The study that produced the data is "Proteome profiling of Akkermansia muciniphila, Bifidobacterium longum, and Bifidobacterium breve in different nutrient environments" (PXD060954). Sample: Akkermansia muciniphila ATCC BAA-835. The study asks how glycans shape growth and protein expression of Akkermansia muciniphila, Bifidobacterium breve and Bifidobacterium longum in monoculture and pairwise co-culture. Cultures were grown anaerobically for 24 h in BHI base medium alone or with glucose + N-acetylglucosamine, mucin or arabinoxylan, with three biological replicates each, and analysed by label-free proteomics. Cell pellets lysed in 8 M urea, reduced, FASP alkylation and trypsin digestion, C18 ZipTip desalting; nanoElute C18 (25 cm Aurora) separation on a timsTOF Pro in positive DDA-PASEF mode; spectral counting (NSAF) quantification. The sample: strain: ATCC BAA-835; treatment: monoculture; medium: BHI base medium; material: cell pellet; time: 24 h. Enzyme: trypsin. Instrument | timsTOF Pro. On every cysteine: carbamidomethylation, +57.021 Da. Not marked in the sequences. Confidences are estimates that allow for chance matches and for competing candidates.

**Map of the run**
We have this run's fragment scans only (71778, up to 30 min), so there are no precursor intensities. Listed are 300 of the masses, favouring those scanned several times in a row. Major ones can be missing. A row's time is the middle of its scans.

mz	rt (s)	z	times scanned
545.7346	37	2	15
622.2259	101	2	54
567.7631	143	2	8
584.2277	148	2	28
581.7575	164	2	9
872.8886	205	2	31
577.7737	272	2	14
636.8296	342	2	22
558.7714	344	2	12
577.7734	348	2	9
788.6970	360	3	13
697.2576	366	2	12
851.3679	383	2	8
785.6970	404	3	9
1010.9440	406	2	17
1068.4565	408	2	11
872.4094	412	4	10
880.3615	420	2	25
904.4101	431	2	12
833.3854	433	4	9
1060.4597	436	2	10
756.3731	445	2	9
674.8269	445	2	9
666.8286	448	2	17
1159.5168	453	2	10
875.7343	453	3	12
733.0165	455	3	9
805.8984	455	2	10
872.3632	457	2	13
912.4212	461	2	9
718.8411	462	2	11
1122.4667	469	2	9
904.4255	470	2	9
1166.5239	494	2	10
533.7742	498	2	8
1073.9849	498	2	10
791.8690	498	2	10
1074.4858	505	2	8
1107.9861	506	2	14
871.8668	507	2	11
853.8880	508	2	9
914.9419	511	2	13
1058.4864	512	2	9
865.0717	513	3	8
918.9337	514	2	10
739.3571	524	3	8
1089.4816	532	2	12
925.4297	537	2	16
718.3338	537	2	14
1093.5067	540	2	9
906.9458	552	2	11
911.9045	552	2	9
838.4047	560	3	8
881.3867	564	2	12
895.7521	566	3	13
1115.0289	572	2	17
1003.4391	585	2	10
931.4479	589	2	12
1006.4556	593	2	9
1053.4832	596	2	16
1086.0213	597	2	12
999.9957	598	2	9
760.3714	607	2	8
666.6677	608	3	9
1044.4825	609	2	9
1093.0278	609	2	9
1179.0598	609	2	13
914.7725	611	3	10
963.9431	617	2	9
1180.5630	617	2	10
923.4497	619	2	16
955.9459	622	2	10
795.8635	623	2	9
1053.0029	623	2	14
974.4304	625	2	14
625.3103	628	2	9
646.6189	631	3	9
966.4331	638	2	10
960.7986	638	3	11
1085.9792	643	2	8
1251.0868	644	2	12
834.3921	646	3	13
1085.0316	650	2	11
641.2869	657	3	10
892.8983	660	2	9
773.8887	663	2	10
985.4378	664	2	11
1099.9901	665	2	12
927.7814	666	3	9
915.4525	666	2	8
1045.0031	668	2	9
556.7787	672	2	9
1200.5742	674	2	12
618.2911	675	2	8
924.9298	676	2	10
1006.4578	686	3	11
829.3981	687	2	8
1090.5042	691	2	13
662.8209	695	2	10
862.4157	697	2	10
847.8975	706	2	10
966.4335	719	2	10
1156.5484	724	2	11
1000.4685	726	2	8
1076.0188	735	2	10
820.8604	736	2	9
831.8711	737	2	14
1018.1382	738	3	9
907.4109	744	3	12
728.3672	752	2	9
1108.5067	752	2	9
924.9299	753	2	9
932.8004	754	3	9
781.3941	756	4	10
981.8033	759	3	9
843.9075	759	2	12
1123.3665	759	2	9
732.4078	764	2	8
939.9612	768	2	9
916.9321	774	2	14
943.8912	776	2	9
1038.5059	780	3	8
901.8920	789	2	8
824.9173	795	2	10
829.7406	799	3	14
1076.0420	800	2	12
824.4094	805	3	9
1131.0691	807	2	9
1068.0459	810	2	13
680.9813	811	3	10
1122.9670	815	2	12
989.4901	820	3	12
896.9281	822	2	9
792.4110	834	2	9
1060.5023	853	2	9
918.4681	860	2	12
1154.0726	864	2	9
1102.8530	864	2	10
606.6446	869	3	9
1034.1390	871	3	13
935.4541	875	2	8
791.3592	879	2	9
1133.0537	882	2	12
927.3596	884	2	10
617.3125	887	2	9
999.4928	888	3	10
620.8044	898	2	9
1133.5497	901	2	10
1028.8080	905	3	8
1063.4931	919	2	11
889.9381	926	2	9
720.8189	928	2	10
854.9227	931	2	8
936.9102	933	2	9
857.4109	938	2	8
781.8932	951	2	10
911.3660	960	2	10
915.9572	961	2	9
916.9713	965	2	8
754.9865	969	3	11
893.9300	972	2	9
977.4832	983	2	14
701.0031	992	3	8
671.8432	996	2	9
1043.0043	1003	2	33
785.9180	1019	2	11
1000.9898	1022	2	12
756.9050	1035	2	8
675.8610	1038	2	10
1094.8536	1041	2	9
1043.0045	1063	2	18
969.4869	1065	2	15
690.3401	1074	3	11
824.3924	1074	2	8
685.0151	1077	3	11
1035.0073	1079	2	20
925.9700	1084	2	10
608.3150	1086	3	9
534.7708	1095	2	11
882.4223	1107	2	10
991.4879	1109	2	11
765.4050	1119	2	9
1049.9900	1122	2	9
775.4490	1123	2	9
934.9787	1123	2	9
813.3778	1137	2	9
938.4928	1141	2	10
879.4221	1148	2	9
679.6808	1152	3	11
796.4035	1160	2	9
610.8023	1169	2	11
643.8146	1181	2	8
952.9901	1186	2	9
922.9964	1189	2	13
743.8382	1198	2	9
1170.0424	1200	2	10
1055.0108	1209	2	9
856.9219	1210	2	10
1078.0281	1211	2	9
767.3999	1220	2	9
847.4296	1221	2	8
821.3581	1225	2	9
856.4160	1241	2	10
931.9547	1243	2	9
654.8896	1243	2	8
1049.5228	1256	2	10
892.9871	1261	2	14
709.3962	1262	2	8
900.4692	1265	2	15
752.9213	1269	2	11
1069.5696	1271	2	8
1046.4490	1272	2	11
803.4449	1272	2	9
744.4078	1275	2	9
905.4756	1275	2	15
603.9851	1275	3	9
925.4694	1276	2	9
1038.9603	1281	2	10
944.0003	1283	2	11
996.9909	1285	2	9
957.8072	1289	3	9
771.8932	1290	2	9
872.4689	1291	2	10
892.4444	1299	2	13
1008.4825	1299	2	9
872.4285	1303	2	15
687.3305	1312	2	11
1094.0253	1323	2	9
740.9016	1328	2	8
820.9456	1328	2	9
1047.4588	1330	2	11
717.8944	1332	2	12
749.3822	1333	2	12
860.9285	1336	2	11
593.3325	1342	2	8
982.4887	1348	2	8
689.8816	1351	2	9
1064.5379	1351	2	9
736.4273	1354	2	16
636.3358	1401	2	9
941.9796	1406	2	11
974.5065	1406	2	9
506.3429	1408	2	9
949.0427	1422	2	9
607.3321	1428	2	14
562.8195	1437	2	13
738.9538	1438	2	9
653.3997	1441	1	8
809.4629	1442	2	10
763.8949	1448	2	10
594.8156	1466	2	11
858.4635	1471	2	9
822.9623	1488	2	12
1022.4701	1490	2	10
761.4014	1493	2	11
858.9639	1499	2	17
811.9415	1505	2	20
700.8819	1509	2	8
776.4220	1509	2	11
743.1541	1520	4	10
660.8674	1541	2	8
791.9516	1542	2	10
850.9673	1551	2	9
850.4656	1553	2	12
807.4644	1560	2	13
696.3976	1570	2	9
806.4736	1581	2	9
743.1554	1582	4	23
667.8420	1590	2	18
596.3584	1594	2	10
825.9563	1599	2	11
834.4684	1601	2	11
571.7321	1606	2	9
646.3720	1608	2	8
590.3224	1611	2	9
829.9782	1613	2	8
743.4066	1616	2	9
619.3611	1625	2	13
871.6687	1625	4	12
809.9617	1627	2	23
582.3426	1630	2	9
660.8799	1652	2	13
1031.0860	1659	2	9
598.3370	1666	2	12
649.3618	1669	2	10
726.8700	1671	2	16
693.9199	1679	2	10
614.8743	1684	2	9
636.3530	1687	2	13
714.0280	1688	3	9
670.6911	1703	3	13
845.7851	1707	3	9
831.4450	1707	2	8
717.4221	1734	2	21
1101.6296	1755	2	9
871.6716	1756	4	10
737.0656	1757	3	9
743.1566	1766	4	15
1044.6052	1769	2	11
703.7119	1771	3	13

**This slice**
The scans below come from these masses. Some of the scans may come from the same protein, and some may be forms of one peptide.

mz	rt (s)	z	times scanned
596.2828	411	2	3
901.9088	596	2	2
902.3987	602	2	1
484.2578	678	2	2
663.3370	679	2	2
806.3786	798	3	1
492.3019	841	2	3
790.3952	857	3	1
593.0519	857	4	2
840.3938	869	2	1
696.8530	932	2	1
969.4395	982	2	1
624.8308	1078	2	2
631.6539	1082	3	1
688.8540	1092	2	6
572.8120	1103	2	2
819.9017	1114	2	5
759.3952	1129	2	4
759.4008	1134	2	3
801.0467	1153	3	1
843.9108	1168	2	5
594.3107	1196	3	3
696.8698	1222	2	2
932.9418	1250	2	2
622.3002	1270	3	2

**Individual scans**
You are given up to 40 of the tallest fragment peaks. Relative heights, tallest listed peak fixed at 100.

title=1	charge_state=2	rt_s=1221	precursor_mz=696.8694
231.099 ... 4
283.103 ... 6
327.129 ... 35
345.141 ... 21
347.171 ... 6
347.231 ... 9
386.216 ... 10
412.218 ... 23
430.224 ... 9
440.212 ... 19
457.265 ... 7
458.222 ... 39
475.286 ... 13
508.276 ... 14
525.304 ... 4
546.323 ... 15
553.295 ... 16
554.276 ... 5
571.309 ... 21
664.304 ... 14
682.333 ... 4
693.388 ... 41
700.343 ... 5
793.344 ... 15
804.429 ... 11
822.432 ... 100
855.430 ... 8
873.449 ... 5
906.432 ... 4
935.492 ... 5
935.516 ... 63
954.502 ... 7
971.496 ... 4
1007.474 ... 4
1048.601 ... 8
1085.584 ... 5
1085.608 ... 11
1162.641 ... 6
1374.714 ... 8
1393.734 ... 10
Suggested sequence: ETNLIEFAQLSK
Estimated probability: 0.99
Close rivals: n/a
Ions assigned:
231.099,b2
327.129,b3-H2O
345.141,b3
347.171,internal-FAQ
347.231,y3
440.212,b4-H2O
458.222,b4
475.286,y4
546.323,y5
553.295,b5-H2O
554.276,b5-NH3
571.309,b5
682.333,b6-H2O
693.388,y6
700.343,b6
804.429,y7-H2O
822.432,y7
935.516,y8
1048.601,y9
1162.641,y10

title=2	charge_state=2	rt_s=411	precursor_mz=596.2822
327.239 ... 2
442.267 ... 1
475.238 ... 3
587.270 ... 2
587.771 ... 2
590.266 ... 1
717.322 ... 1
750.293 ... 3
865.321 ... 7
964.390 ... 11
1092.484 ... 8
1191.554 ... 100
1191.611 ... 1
Suggested sequence: VKVDCDHYR
Estimated probability: 0.99
Close rivals: n/a
Ions assigned:
327.239,b3
442.267,b4
475.238,y3
587.270,parent-H2O^2
587.771,parent-NH3^2
590.266,y4
717.322,b6
750.293,y5
865.321,y6
964.390,y7
1092.484,y8
1191.554,parent

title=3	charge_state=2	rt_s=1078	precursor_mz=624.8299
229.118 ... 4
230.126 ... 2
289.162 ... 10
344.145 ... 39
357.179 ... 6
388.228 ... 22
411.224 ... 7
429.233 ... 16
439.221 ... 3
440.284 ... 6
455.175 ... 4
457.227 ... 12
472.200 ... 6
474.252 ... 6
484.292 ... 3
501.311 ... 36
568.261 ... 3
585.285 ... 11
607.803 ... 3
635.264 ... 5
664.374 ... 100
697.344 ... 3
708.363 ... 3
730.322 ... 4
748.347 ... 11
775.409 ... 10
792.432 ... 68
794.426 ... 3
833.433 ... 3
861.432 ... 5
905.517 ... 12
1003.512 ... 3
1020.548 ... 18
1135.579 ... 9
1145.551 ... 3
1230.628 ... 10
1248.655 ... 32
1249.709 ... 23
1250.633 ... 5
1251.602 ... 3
Suggested sequence: LDDLQYLVNR
Estimated probability: 0.99
Close rivals: n/a
Ions assigned:
229.118,b2
289.162,y2
344.145,b3
388.228,y3
429.233,a4
439.221,b4-H2O
457.227,b4
472.200,internal-DDLQ
501.311,y4
568.261,b5-NH3
585.285,b5
664.374,y5
748.347,b6
775.409,y6-NH3
792.432,y6
833.433,a7
861.432,b7
905.517,y7
1003.512,y8-NH3
1020.548,y8
1135.579,y9
1248.655,parent

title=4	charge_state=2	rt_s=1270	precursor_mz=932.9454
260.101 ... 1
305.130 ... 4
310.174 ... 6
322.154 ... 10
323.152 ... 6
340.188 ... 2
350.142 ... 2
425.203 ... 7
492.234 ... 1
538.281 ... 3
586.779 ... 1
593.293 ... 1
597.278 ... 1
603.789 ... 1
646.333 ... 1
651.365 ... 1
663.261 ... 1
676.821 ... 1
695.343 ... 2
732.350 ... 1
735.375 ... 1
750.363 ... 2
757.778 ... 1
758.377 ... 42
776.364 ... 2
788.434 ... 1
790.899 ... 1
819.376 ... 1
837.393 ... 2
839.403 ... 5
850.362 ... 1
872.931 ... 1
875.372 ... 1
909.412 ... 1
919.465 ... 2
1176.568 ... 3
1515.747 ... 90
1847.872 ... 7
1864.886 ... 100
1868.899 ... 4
Suggested sequence: WYPELEQMHLIDYK
Estimated probability: 0.99
Close rivals: n/a
Ions assigned:
310.174,y2
322.154,a2
340.188,internal-PEL
425.203,y3
538.281,y4
651.365,y5
758.377,y12^2
788.434,y6
919.465,y7
1176.568,y9
1515.747,y12
1864.886,parent

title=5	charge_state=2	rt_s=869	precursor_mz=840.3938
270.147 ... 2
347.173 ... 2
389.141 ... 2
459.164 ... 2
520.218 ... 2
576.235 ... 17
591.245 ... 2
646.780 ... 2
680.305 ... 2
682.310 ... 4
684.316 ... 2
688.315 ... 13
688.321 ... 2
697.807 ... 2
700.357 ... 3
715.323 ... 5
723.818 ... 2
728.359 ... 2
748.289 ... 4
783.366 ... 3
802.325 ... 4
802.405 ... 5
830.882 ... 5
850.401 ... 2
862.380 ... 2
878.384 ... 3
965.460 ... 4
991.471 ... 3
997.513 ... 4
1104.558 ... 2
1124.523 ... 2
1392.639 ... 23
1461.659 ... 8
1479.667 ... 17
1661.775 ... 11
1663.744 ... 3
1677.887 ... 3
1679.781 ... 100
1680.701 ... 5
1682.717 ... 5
Suggested sequence: ISSPDSQYIIGGDGDR
Estimated probability: 0.90
Close rivals: n/a
Ions assigned:
270.147,b3-H2O
347.173,y3
576.235,y6
688.315,y13-NH3^2
715.323,b7
802.405,y8
878.384,b8
965.460,y9
991.471,b9
1104.558,b10
1392.639,y13
1461.659,y14-H2O
1479.667,y14
1679.781,parent

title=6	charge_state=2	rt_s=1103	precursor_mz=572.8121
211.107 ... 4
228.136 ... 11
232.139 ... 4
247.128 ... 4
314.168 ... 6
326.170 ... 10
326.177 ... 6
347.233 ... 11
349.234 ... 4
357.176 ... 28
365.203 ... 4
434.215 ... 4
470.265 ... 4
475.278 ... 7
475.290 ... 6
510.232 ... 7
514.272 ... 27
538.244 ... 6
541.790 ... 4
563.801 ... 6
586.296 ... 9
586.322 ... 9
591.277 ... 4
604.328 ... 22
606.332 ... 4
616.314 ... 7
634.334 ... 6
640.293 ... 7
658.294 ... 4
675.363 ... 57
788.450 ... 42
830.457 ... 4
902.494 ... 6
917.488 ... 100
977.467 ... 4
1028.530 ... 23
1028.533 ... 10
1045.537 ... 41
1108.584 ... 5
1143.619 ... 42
Suggested sequence: VQEIAEQSLK
Estimated probability: 0.99
Close rivals: n/a
Ions assigned:
211.107,b2-NH3
228.136,b2
314.168,internal-EIA
347.233,y3
357.176,b3
470.265,b4
475.290,y4
514.272,y9-H2O^2
563.801,parent-H2O^2
586.322,y5-H2O
604.328,y5
675.363,y6
788.450,y7
917.488,y8
1028.530,y9-NH3
1045.537,y9

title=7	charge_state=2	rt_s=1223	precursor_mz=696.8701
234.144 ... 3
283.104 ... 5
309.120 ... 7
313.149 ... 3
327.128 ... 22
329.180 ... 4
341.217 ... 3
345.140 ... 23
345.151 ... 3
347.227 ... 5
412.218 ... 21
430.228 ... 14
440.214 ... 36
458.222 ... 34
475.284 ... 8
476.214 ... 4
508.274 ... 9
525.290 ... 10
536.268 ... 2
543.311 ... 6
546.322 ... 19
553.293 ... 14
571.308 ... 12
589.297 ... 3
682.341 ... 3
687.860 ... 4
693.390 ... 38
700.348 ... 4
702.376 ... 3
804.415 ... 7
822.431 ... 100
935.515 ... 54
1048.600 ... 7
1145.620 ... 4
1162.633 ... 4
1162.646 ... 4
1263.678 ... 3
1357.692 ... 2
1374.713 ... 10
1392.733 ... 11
Same precursor as scan 1 and at about the same time. The peaks in common include that scan's y3, y4, y5, y6, y7, y8, y9 and y10.
Suggested sequence: ETNLIEFAQLSK
Estimated probability: 0.99
Close rivals: n/a
Ions assigned:
234.144,y2
327.128,b3-H2O
329.180,internal-TNL
341.217,internal-NLI
345.140,b3
347.227,y3
430.228,a4
440.214,b4-H2O
458.222,b4
475.284,y4
476.214,internal-EFAQ
543.311,a5
546.322,y5
553.293,b5-H2O
571.308,b5
682.341,b6-H2O
687.860,parent-H2O^2
693.390,y6
700.348,b6
804.415,y7-H2O
822.431,y7
935.515,y8
1048.600,y9
1145.620,y10-NH3
1162.646,y10
1263.678,y11
1392.733,parent

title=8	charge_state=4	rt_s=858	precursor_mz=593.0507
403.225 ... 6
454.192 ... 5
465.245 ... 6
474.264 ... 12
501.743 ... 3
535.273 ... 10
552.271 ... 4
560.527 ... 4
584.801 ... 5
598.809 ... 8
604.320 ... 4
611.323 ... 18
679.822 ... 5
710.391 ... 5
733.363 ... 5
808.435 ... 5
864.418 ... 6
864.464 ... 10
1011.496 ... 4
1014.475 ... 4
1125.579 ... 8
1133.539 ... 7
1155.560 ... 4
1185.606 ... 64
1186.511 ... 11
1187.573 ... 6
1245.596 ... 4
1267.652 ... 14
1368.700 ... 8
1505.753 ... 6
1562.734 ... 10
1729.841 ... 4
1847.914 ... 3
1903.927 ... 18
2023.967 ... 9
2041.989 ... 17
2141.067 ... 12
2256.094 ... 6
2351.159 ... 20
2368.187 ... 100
Suggested sequence: LDVHGNVEHTAAGGFGPVHALDR
Estimated probability: 0.99
Close rivals: n/a
Ions assigned:
403.225,y3
465.245,b4
474.264,y4
598.809,y12^2
611.323,y5
679.822,b14^2
710.391,y6
864.418,b8
864.464,y8
1125.579,y11
1155.560,b11-H2O
1267.652,y13
1368.700,y14
1505.753,y15
1562.734,b16
1847.914,y18
2023.967,y20-H2O
2041.989,y20
2141.067,y21
2256.094,y22

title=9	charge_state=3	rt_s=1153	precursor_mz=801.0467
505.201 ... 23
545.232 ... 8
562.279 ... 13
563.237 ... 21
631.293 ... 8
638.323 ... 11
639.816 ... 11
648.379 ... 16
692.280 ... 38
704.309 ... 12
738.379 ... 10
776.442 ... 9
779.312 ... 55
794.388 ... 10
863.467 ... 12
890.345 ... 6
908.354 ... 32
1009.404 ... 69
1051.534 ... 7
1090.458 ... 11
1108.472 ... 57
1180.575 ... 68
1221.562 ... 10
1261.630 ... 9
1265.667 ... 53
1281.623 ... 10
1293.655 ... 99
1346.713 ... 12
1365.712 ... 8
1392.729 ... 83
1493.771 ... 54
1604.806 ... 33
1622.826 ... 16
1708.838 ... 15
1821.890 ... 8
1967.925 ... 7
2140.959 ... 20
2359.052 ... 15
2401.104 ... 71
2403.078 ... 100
Suggested sequence: LVHNALQSMEGIVTESEEGDSR
Estimated probability: 0.99
Close rivals: n/a
Ions assigned:
505.201,y9^2
545.232,y5-H2O
562.279,b10^2
563.237,y5
638.323,b12-H2O^2
648.379,b6
692.280,y6
704.309,y13^2
738.379,b14-H2O^2
776.442,b7
779.312,y7
863.467,b8
890.345,y8-H2O
908.354,y8
1009.404,y9
1090.458,y10-H2O
1108.472,y10
1180.575,b11
1221.562,y11
1265.667,a12
1293.655,b12
1392.729,b13
1493.771,b14
1604.806,b15-H2O
1622.826,b15
1967.925,b18
2401.104,parent

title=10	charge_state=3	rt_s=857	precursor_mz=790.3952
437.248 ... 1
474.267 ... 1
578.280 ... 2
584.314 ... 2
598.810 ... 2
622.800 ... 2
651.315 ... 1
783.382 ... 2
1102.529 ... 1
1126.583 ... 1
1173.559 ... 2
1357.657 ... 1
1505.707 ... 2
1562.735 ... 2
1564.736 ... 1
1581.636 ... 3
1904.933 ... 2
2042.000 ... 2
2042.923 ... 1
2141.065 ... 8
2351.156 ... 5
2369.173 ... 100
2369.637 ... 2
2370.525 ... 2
Same neutral mass as scan 8, in a different charge state and at about the same time. Shared peaks include that scan's b16, y4, y12^2, y20 and y21.
Suggested sequence: LDVHGNVEHTAAGGFGPVHALDR
Estimated probability: 0.90
Close rivals: n/a
Ions assigned:
474.267,y4
578.280,b11-H2O^2
598.810,y12^2
622.800,b12^2
651.315,b13^2
1102.529,b10
1173.559,b11
1505.707,b15
1562.735,b16
1904.933,y19
2042.000,y20
2141.065,y21
2369.173,parent

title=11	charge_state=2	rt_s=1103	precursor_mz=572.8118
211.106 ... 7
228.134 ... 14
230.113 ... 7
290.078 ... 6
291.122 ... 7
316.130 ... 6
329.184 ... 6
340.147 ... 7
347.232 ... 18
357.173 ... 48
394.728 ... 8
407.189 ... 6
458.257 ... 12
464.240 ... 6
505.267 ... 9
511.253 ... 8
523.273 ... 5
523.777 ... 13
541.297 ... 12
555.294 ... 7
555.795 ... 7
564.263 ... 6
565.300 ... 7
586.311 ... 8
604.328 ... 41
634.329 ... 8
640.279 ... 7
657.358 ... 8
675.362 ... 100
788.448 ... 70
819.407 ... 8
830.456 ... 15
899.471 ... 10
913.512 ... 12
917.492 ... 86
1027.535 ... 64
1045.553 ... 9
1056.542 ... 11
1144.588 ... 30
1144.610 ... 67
The same precursor as scan 6 and at about the same time. Shared peaks include that scan's b2, b3, y3, y5, y6, y7, y8 and y9.
Suggested sequence: VQEIAEQSLK
Estimated probability: 0.99
Close rivals: n/a
Ions assigned:
211.106,b2-NH3
228.134,b2
329.184,a3
340.147,b3-NH3
347.232,y3
357.173,b3
394.728,y7^2
458.257,y4-NH3
523.273,y9^2
541.297,b5
586.311,y5-H2O
604.328,y5
657.358,y6-H2O
675.362,y6
788.448,y7
899.471,y8-H2O
917.492,y8
1027.535,y9-H2O
1045.553,y9
1144.610,parent

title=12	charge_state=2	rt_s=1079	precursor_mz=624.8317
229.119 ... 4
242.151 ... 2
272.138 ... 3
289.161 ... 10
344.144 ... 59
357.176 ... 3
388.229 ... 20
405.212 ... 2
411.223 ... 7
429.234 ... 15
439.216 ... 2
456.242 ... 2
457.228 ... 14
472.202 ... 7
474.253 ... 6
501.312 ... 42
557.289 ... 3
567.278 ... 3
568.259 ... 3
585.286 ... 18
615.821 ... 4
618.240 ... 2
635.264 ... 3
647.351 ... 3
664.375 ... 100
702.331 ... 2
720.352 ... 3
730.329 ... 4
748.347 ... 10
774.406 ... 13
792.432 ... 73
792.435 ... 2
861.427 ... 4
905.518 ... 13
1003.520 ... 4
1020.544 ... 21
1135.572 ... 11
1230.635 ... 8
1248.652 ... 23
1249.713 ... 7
The same precursor as scan 3 and at about the same time. Shared peaks include that scan's y2, y3, y4, y5, y6, y7, y8 and y9.
Suggested sequence: LDDLQYLVNR
Estimated probability: 0.99
Close rivals: n/a
Ions assigned:
229.119,b2
242.151,internal-LQ
272.138,y2-NH3
289.161,y2
344.144,b3
357.176,internal-DLQ
388.229,y3
405.212,internal-LQY
429.234,a4
439.216,b4-H2O
457.228,b4
472.202,internal-DDLQ
501.312,y4
557.289,a5
567.278,b5-H2O
568.259,b5-NH3
585.286,b5
615.821,parent-H2O^2
647.351,y5-NH3
664.375,y5
720.352,a6
748.347,b6
792.435,y6
861.427,b7
905.518,y7
1003.520,y8-NH3
1020.544,y8
1135.572,y9
1248.652,parent

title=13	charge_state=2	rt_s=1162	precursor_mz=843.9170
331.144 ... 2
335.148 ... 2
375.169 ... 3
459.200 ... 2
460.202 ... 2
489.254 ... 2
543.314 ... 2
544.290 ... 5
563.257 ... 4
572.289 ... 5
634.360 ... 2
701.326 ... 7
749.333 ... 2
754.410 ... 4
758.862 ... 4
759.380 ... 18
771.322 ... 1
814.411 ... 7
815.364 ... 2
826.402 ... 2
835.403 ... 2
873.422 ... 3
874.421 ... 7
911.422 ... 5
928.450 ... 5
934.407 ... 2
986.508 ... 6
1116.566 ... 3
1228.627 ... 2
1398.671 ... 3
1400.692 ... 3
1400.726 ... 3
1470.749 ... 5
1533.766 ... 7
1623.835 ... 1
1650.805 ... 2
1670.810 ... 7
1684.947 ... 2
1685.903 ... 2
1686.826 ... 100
Suggested sequence: LGCQIELNPVDLCR
Estimated probability: 0.99
Close rivals: n/a
Ions assigned:
331.144,b3
335.148,y2
459.200,b4
544.290,a5
563.257,y4
572.289,b5
701.326,b6
758.862,y12^2
759.380,y6
814.411,b7
835.403,parent-NH3^2
873.422,y7
911.422,b8-NH3
928.450,b8
986.508,y8
1228.627,y10
1686.826,parent

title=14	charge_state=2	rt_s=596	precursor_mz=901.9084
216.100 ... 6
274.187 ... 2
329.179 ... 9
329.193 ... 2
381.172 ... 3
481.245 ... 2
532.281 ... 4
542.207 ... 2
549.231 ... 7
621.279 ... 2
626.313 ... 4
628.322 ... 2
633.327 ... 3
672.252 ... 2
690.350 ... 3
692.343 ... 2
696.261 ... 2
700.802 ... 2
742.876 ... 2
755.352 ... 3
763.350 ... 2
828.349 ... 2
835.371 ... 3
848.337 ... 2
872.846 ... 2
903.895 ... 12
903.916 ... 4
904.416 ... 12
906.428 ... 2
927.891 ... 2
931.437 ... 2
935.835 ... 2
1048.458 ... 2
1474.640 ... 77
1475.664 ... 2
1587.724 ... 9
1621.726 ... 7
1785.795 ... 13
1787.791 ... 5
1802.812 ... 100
Suggested sequence: TNIPEAEDENGTGSNVR
Estimated probability: 0.99
Close rivals: n/a
Ions assigned:
216.100,b2
274.187,y2
329.179,b3
532.281,y5
542.207,internal-PEAED
626.313,b6
633.327,y6
690.350,y7
755.352,b7
1048.458,y10
1474.640,y14
1587.724,y15
1802.812,parent

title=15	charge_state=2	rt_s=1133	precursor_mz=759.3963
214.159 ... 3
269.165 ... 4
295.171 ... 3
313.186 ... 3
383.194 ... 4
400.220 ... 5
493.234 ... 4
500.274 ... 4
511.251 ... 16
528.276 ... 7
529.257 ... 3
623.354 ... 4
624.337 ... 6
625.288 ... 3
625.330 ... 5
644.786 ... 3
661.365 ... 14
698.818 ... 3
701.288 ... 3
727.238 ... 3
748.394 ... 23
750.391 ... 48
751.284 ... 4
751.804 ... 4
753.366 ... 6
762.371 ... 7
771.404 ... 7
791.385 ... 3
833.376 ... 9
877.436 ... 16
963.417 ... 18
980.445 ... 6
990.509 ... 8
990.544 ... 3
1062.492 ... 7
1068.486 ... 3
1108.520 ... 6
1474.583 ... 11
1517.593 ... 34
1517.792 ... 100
Suggested sequence: QLASQLESPEFLR
Estimated probability: 0.99
Close rivals: n/a
Ions assigned:
214.159,a2
295.171,b3-H2O
313.186,b3
383.194,b4-NH3
400.220,b4
511.251,b5-NH3
528.276,b5
623.354,b6-H2O
624.337,b6-NH3
661.365,y5
748.394,y6
750.391,parent-H2O^2
753.366,b7-NH3
877.436,y7
990.509,y8
1517.792,parent

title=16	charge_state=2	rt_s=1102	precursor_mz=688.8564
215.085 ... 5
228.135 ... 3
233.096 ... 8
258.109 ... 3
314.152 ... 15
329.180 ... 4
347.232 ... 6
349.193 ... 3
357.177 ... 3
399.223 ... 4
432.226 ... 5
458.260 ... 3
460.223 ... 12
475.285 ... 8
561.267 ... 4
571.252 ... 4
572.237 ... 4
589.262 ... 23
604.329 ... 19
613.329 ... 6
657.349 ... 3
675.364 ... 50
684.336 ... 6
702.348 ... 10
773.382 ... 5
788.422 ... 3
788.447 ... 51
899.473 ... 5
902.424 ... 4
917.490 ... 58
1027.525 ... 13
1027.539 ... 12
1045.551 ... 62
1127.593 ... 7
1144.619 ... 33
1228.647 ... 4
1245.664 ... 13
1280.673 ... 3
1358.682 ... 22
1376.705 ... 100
Relative to scan 6, the neutral mass is about 232.09 Da heavier. Shared peaks include scan 6's y3, y4, y5, y6, y7, y8 and y9. Shifted by that mass: scan 6's b2 to 460.223 (b4 here), b3 to 589.262 (b5 here), b4 to 702.348 (b6 here).
Suggested sequence: MTVQEIAEQSLK
Estimated probability: 0.99
Close rivals: n/a
Ions assigned:
215.085,b2-H2O
228.135,internal-VQ
233.096,b2
258.109,internal-QE
314.152,b3-H2O
329.180,y6-H2O^2
347.232,y3
357.177,internal-VQE
432.226,a4
458.260,y4-NH3
460.223,b4
475.285,y4
561.267,a5
571.252,b5-H2O
572.237,b5-NH3
589.262,b5
604.329,y5
657.349,y6-H2O
675.364,y6
684.336,b6-H2O
702.348,b6
773.382,b7
788.447,y7
899.473,y8-H2O
902.424,b8
917.490,y8
1027.539,y9-H2O
1045.551,y9
1127.593,y10-NH3
1144.619,y10
1228.647,y11-NH3
1245.664,y11
1376.705,parent

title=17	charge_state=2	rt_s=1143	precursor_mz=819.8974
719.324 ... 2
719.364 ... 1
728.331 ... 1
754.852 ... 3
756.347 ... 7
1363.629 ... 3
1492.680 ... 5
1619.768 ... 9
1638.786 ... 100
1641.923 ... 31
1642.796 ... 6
Suggested sequence: unassigned

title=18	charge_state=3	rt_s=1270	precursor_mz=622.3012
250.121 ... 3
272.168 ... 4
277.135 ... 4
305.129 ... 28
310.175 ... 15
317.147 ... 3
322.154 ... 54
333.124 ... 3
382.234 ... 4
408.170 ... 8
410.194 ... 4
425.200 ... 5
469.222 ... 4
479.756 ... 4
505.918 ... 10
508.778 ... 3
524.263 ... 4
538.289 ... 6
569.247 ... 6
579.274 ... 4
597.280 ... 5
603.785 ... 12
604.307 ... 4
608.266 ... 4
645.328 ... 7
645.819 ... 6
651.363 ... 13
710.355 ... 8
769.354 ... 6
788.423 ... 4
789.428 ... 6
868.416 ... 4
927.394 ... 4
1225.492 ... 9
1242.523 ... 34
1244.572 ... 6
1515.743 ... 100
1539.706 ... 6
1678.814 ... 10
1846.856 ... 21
Same neutral mass as scan 4, at another charge and at about the same time. Recurring here: scan 4's y2, y3, y4, y5, y6 and y12.
Suggested sequence: WYPELEQMHLIDYK
Estimated probability: 0.99
Close rivals: n/a
Ions assigned:
310.175,y2
322.154,a2
408.170,y3-NH3
425.200,y3
505.918,y12^3
524.263,y8^2
538.289,y4
645.328,y10^2
651.363,y5
769.354,b12-H2O^2
788.423,y6
1515.743,y12
1678.814,y13

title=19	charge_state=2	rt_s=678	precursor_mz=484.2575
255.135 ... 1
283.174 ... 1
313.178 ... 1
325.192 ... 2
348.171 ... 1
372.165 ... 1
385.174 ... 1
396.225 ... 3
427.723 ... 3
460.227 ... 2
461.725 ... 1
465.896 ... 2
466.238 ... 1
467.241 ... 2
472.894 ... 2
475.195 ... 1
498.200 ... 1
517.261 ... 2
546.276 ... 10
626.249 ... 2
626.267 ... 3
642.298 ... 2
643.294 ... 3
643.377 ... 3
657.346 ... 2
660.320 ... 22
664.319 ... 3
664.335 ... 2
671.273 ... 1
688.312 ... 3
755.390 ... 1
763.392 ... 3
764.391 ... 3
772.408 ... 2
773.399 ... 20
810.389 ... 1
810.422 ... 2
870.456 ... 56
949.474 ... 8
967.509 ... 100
Suggested sequence: PPLNAYHR
Estimated probability: 0.99
Close rivals: n/a
Ions assigned:
372.165,internal-AYH
396.225,internal-PLNA
546.276,y4
643.294,y5-NH3
660.320,y5
773.399,y6
870.456,y7
967.509,parent

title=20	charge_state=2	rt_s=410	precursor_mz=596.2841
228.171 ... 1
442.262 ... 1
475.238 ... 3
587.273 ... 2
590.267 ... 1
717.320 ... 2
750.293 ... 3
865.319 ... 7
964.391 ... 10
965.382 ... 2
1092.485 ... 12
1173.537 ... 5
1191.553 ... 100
The same precursor as scan 2 and at about the same time. The peaks in common include that scan's b4, b6, y3, y4, y5, y6, y7 and y8.
Suggested sequence: VKVDCDHYR
Estimated probability: 0.90
Close rivals: n/a
Ions assigned:
228.171,b2
442.262,b4
475.238,y3
587.273,parent-H2O^2
590.267,y4
717.320,b6
750.293,y5
865.319,y6
964.391,y7
1092.485,y8
1191.553,parent

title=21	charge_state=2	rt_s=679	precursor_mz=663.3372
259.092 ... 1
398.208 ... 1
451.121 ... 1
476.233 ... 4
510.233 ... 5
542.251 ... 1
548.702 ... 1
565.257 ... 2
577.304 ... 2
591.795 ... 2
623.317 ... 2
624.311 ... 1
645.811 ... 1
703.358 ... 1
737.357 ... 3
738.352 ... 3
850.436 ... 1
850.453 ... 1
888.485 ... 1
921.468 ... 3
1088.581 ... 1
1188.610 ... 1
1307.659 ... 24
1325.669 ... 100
Suggested sequence: HTAEALNLAEEK
Estimated probability: 0.90
Close rivals: n/a
Ions assigned:
476.233,y4
510.233,b5
623.317,b6
703.358,y6
737.357,b7
850.436,b8
921.468,b9
1188.610,y11
1325.669,parent

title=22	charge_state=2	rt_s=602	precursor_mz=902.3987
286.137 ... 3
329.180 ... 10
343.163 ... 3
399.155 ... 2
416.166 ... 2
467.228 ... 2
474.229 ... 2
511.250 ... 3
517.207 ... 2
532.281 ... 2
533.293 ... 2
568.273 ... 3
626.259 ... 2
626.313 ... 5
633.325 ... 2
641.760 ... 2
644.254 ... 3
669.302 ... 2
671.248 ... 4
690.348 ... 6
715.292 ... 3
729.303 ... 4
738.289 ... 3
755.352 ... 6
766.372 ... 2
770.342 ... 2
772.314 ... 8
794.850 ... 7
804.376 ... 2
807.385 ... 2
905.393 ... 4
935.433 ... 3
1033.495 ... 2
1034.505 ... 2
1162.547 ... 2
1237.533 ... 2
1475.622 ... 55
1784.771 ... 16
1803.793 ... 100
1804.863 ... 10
Compared with scan 14, this peptide measures about 0.98 Da heavier. Shared peaks include that scan's b3, b6, b7, y5, y6 and y7. Shifted by that mass: scan 14's y14 to 1475.622.
Suggested sequence: TNIPEAEDEN(deam)GTGSNVR
Estimated probability: 0.85
Close rivals: n/a
Ions assigned:
329.180,b3
532.281,y5
626.313,b6
633.325,y6
671.248,internal-PEAEDE
690.348,y7
729.303,y14-H2O^2
755.352,b7
794.850,y15^2
1475.622,y14
1803.793,parent

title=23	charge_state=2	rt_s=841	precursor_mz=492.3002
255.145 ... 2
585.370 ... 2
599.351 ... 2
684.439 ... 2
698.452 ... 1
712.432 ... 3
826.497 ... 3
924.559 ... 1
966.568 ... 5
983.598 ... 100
Suggested sequence: REILSIPR
Estimated probability: 0.90
Close rivals: n/a
Ions assigned:
255.145,y2-NH3
585.370,y5
599.351,b5
684.439,a6
698.452,y6
712.432,b6
983.598,parent

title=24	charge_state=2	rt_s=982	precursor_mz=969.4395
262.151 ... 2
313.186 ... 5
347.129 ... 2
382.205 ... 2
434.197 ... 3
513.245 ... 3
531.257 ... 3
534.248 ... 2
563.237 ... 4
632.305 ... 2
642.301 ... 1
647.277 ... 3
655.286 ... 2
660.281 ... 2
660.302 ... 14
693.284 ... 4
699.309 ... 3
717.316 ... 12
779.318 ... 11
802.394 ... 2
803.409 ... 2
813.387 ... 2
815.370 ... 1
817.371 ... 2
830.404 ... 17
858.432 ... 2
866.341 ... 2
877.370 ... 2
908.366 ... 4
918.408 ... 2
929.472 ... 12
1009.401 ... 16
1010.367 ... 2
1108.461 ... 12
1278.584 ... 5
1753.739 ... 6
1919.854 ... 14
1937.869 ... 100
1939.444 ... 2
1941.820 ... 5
Relative to scan 9, this peptide measures about 463.25 Da lighter. Recurring here: that scan's y5, y7, y8, y9 and y10. Moved by the same mass: scan 9's b7 to 313.186 (b3 here), b11 to 717.316 (b7 here), b12 to 830.404 (b8 here), b13 to 929.472 (b9 here).
Suggested sequence: ALQSMEGIVTESEEGDSR
Estimated probability: 0.99
Close rivals: n/a
Ions assigned:
262.151,y2
313.186,b3
382.205,b4-H2O
434.197,y4
513.245,b5-H2O
531.257,b5
563.237,y5
632.305,a6
642.301,b6-H2O
660.302,b6
699.309,b7-H2O
717.316,b7
779.318,y7
813.387,b8-NH3
830.404,b8
877.370,y16^2
908.366,y8
929.472,b9
1009.401,y9
1108.461,y10
1278.584,y12
1753.739,y16
1937.869,parent

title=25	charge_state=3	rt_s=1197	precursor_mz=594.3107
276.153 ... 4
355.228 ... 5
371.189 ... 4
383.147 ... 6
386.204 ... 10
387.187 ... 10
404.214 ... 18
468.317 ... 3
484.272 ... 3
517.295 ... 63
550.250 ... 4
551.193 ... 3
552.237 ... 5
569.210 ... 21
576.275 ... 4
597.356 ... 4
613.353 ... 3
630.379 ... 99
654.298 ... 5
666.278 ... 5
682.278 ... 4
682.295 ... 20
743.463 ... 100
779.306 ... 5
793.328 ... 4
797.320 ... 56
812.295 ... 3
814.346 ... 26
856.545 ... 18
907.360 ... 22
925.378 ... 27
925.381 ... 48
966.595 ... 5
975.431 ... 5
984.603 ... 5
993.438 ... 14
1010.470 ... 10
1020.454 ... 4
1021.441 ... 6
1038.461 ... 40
Suggested sequence: unassigned

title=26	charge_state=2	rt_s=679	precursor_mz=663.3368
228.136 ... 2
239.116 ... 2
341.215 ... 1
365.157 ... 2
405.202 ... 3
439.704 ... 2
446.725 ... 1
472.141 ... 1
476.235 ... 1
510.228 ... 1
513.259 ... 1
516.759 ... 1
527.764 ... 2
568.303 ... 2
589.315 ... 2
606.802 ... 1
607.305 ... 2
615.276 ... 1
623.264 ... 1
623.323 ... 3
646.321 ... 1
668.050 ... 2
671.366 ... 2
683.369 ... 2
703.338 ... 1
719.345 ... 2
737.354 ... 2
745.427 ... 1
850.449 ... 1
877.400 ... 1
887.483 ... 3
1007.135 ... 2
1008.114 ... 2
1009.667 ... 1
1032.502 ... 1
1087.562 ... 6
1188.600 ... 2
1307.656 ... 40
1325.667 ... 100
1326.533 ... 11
The same precursor as scan 21 and at about the same time. The peaks in common include scan 21's b5, b6, b7, b8, y4 and y11.
Suggested sequence: HTAEALNLAEEK
Estimated probability: 0.90
Close rivals: n/a
Ions assigned:
239.116,b2
405.202,y3
476.235,y4
510.228,b5
516.759,b10-H2O^2
589.315,y5
623.323,b6
719.345,b7-H2O
737.354,b7
850.449,b8
887.483,y8
1032.502,b10-H2O
1087.562,y10
1188.600,y11
1325.667,parent

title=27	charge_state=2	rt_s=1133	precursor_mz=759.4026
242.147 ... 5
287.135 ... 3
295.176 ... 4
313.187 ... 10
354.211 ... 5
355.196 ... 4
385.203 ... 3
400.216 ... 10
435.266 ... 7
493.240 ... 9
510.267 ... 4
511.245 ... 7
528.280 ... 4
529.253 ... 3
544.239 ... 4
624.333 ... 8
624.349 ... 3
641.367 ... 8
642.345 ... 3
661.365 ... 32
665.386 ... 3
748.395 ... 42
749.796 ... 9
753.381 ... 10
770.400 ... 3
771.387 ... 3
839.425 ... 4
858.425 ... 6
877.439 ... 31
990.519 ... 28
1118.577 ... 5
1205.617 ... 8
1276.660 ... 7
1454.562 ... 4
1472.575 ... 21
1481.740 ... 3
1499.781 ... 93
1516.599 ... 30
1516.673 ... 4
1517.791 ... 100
Same precursor as scan 15 and at about the same time. The peaks in common include scan 15's b3, b4, b5, y5, y6, y7 and y8.
Suggested sequence: QLASQLESPEFLR
Estimated probability: 0.99
Close rivals: n/a
Ions assigned:
242.147,b2
287.135,internal-ASQ
295.176,b3-H2O
313.187,b3
400.216,b4
435.266,y3
510.267,b5-H2O
511.245,b5-NH3
528.280,b5
624.333,b6-NH3
641.367,b6
661.365,y5
748.395,y6
753.381,b7-NH3
770.400,b7
839.425,b8-H2O
877.439,y7
990.519,y8
1118.577,y9
1205.617,y10
1276.660,y11
1517.791,parent

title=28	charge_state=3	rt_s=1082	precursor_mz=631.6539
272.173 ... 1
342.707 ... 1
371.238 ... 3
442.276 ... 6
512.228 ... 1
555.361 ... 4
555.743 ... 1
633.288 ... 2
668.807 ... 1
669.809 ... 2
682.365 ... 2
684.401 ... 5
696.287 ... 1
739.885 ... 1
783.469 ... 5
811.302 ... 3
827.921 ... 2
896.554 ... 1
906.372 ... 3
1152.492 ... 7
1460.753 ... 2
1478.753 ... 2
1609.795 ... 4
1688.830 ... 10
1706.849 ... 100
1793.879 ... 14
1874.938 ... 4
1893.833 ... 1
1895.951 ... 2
Suggested sequence: VSPMDENHSIVEIAVPR
Estimated probability: 0.99
Close rivals: n/a
Ions assigned:
272.173,y2
342.707,y6^2
371.238,y3
442.276,y4
555.361,y5
555.743,b10^2
669.809,b12^2
682.365,y12^2
684.401,y6
739.885,y13^2
783.469,y7
896.554,y8
1460.753,y13-H2O
1478.753,y13
1609.795,y14
1688.830,y15-H2O
1706.849,y15
1793.879,y16

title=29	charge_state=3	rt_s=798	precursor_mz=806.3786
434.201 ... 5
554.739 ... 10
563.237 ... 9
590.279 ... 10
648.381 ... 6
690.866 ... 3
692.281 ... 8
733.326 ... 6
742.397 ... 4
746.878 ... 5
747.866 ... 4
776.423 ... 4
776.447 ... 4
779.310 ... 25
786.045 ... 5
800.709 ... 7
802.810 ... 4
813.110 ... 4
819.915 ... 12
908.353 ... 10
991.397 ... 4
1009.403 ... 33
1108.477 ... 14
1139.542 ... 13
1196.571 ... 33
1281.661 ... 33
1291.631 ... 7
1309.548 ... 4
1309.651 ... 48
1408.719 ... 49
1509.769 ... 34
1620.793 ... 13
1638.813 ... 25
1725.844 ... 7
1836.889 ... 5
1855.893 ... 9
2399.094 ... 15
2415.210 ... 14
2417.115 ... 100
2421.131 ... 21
Compared with scan 9, the neutral mass is about 16.00 Da heavier. Recurring here: that scan's b6, b7, y5, y6, y7, y8, y9 and y10. Shifted by that mass: that scan's b11 to 1196.571, b12 to 1309.651, b13 to 1408.719, b14 to 1509.769, b15 to 1638.813.
Suggested sequence: LVHNALQSM(ox)EGIVTESEEGDSR
Estimated probability: 0.99
Close rivals: n/a
Ions assigned:
434.201,y4
554.739,y10^2
563.237,y5
590.279,b11-NH3^2
648.381,b6
692.281,y6
746.878,b14-NH3^2
776.447,b7
779.310,y7
800.709,parent-NH3^3
819.915,b15^2
908.353,y8
991.397,y9-H2O
1009.403,y9
1108.477,y10
1139.542,b10
1196.571,b11
1281.661,a12
1291.631,b12-H2O
1309.651,b12
1408.719,b13
1509.769,b14
1620.793,b15-H2O
1638.813,b15
1725.844,b16
1836.889,b17-H2O
2417.115,parent

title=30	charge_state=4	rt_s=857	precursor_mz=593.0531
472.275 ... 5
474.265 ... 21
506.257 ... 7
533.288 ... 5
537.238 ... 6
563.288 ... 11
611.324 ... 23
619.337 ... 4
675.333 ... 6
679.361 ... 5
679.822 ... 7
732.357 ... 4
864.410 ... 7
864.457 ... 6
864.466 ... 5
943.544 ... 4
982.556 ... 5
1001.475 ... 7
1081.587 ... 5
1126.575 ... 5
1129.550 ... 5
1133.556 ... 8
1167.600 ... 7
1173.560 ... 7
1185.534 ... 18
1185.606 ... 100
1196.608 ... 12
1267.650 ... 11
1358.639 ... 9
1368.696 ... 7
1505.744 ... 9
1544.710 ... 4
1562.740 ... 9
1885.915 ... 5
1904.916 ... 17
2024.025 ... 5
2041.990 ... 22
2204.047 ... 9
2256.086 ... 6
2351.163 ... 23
The same precursor as scan 8 and at about the same time. Recurring here: scan 8's y4, y5, y8, y13, y14, y15, y20 and y22.
Suggested sequence: LDVHGNVEHTAAGGFGPVHALDR
Estimated probability: 0.90
Close rivals: n/a
Ions assigned:
474.265,y4
563.288,y11^2
611.324,y5
679.822,b14^2
732.357,b22^3
864.410,b8
864.466,y8
1001.475,b9
1173.560,b11
1196.608,y12
1267.650,y13
1358.639,b14
1368.696,y14
1505.744,y15
1544.710,b16-H2O
1562.740,b16
1904.916,y19
2041.990,y20
2256.086,y22

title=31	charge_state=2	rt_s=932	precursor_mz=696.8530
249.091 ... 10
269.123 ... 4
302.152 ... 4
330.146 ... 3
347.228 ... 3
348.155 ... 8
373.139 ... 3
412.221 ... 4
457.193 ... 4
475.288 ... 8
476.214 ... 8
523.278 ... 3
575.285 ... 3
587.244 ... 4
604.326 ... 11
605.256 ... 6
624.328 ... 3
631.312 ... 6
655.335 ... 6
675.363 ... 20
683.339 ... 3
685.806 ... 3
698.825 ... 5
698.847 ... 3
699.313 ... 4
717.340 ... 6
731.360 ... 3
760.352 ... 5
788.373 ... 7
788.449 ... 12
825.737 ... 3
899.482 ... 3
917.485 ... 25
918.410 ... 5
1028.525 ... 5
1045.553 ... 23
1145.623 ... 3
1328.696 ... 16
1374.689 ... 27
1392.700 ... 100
Against scan 16, this peptide measures about 15.99 Da heavier. Recurring here: that scan's y3, y4, y5, y6, y7, y8 and y9. Moved by the same mass: that scan's b2 to 249.091, b4 to 476.214, b5 to 605.256, b8 to 918.410.
Suggested sequence: M(ox)TVQEIAEQSLK
Estimated probability: 0.99
Close rivals: n/a
Ions assigned:
249.091,b2
330.146,b3-H2O
347.228,y3
348.155,b3
475.288,y4
476.214,b4
523.278,y9^2
587.244,b5-H2O
604.326,y5
605.256,b5
675.363,y6
788.449,y7
899.482,y8-H2O
917.485,y8
918.410,b8
1028.525,y9-NH3
1045.553,y9
1392.700,parent

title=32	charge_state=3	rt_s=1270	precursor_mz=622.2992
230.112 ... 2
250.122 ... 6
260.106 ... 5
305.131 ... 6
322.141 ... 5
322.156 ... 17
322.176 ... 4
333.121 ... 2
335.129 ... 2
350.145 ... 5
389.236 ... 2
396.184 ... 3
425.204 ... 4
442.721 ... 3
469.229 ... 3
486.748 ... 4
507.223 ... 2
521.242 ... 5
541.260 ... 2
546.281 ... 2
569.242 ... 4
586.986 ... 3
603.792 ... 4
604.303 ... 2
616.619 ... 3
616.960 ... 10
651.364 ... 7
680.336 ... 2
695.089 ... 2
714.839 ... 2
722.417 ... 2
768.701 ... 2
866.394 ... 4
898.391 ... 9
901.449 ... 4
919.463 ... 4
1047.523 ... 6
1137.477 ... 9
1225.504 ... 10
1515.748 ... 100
The same neutral mass as scan 4, in a different charge state and at about the same time. Shared peaks include scan 4's y3, y5, y7 and y12.
Suggested sequence: WYPELEQMHLIDYK
Estimated probability: 0.90
Close rivals: n/a
Ions assigned:
260.106,internal-QM
322.156,a2
350.145,b2
425.204,y3
469.229,internal-PELE
616.619,parent-NH3^3
651.364,y5
901.449,y7-H2O
919.463,y7
1047.523,y8
1515.748,y12

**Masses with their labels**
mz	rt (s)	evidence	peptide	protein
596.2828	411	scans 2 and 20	VKVDCDHYR	KH domain-containing protein (A0A2N8HZ16)
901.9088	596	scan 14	TNIPEAEDENGTGSNVR	Citramalate synthase (B2UP78)
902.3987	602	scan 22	TNIPEAEDEN(deam)GTGSNVR	Citramalate synthase (B2UP78)
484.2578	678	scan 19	PPLNAYHR	KH domain-containing protein (A0A2N8HZ16)
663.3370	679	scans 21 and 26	HTAEALNLAEEK	Cys-tRNA(Pro)/Cys-tRNA(Cys) deacylase (B2UNQ3)
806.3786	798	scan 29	LVHNALQSM(ox)EGIVTESEEGDSR	KH domain-containing protein (A0A2N8HZ16)
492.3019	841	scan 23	REILSIPR	TrkA-N domain protein (B2UQA5)
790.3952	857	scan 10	LDVHGNVEHTAAGGFGPVHALDR	Citramalate synthase (B2UP78)
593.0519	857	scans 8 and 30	LDVHGNVEHTAAGGFGPVHALDR	Citramalate synthase (B2UP78)
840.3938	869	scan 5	ISSPDSQYIIGGDGDR	KH domain-containing protein (A0A2N8HZ16)
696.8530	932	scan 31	M(ox)TVQEIAEQSLK	KH domain-containing protein (A0A2N8HZ16)
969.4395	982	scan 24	ALQSMEGIVTESEEGDSR	KH domain-containing protein (A0A2N8HZ16)
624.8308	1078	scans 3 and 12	LDDLQYLVNR	KH domain-containing protein (A0A2N8HZ16)
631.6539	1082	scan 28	VSPMDENHSIVEIAVPR	TrkA-N domain protein (B2UQA5)
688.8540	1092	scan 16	MTVQEIAEQSLK	KH domain-containing protein (A0A2N8HZ16)
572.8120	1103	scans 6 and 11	VQEIAEQSLK	KH domain-containing protein (A0A2N8HZ16)
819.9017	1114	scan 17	unlabelled	-
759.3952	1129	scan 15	QLASQLESPEFLR	TrkA-N domain protein (B2UQA5)
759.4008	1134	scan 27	QLASQLESPEFLR	TrkA-N domain protein (B2UQA5)
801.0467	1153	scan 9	LVHNALQSMEGIVTESEEGDSR	KH domain-containing protein (A0A2N8HZ16)
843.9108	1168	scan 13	LGCQIELNPVDLCR	Cys-tRNA(Pro)/Cys-tRNA(Cys) deacylase (B2UNQ3)
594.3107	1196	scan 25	unlabelled	-
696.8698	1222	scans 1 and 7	ETNLIEFAQLSK	TrkA-N domain protein (B2UQA5)
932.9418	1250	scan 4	WYPELEQMHLIDYK	Citramalate synthase (B2UP78)
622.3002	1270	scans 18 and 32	WYPELEQMHLIDYK	Citramalate synthase (B2UP78)

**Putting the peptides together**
- Scans 1, 7, 15, 23, 27 and 28: 4 peptides of TrkA-N domain protein (Amuc_0807, B2UQA5). These scans cover residues 125-154, 189-196 and 221-232 of its 234 residues.
- Scans 2, 3, 5, 6, 9, 11, 12, 16, 19, 20, 24, 29 and 31: 8 peptides of KH domain-containing protein (CXT95_09190, A0A2N8HZ16). These scans cover residues 1-12, 37-62, 74-82, 110-117 and 119-140 of its 149 residues.
- Scans 4, 8, 10, 14, 18, 22, 30 and 32: 3 peptides of Citramalate synthase (Amuc_2039, B2UP78). These scans cover residues 426-448, 457-470 and 479-495 of its 544 residues.
- Scans 13, 21 and 26: 2 peptides of Cys-tRNA(Pro)/Cys-tRNA(Cys) deacylase (Amuc_1956, B2UNQ3). These scans cover residues 37-48 and 136-149 of its 164 residues.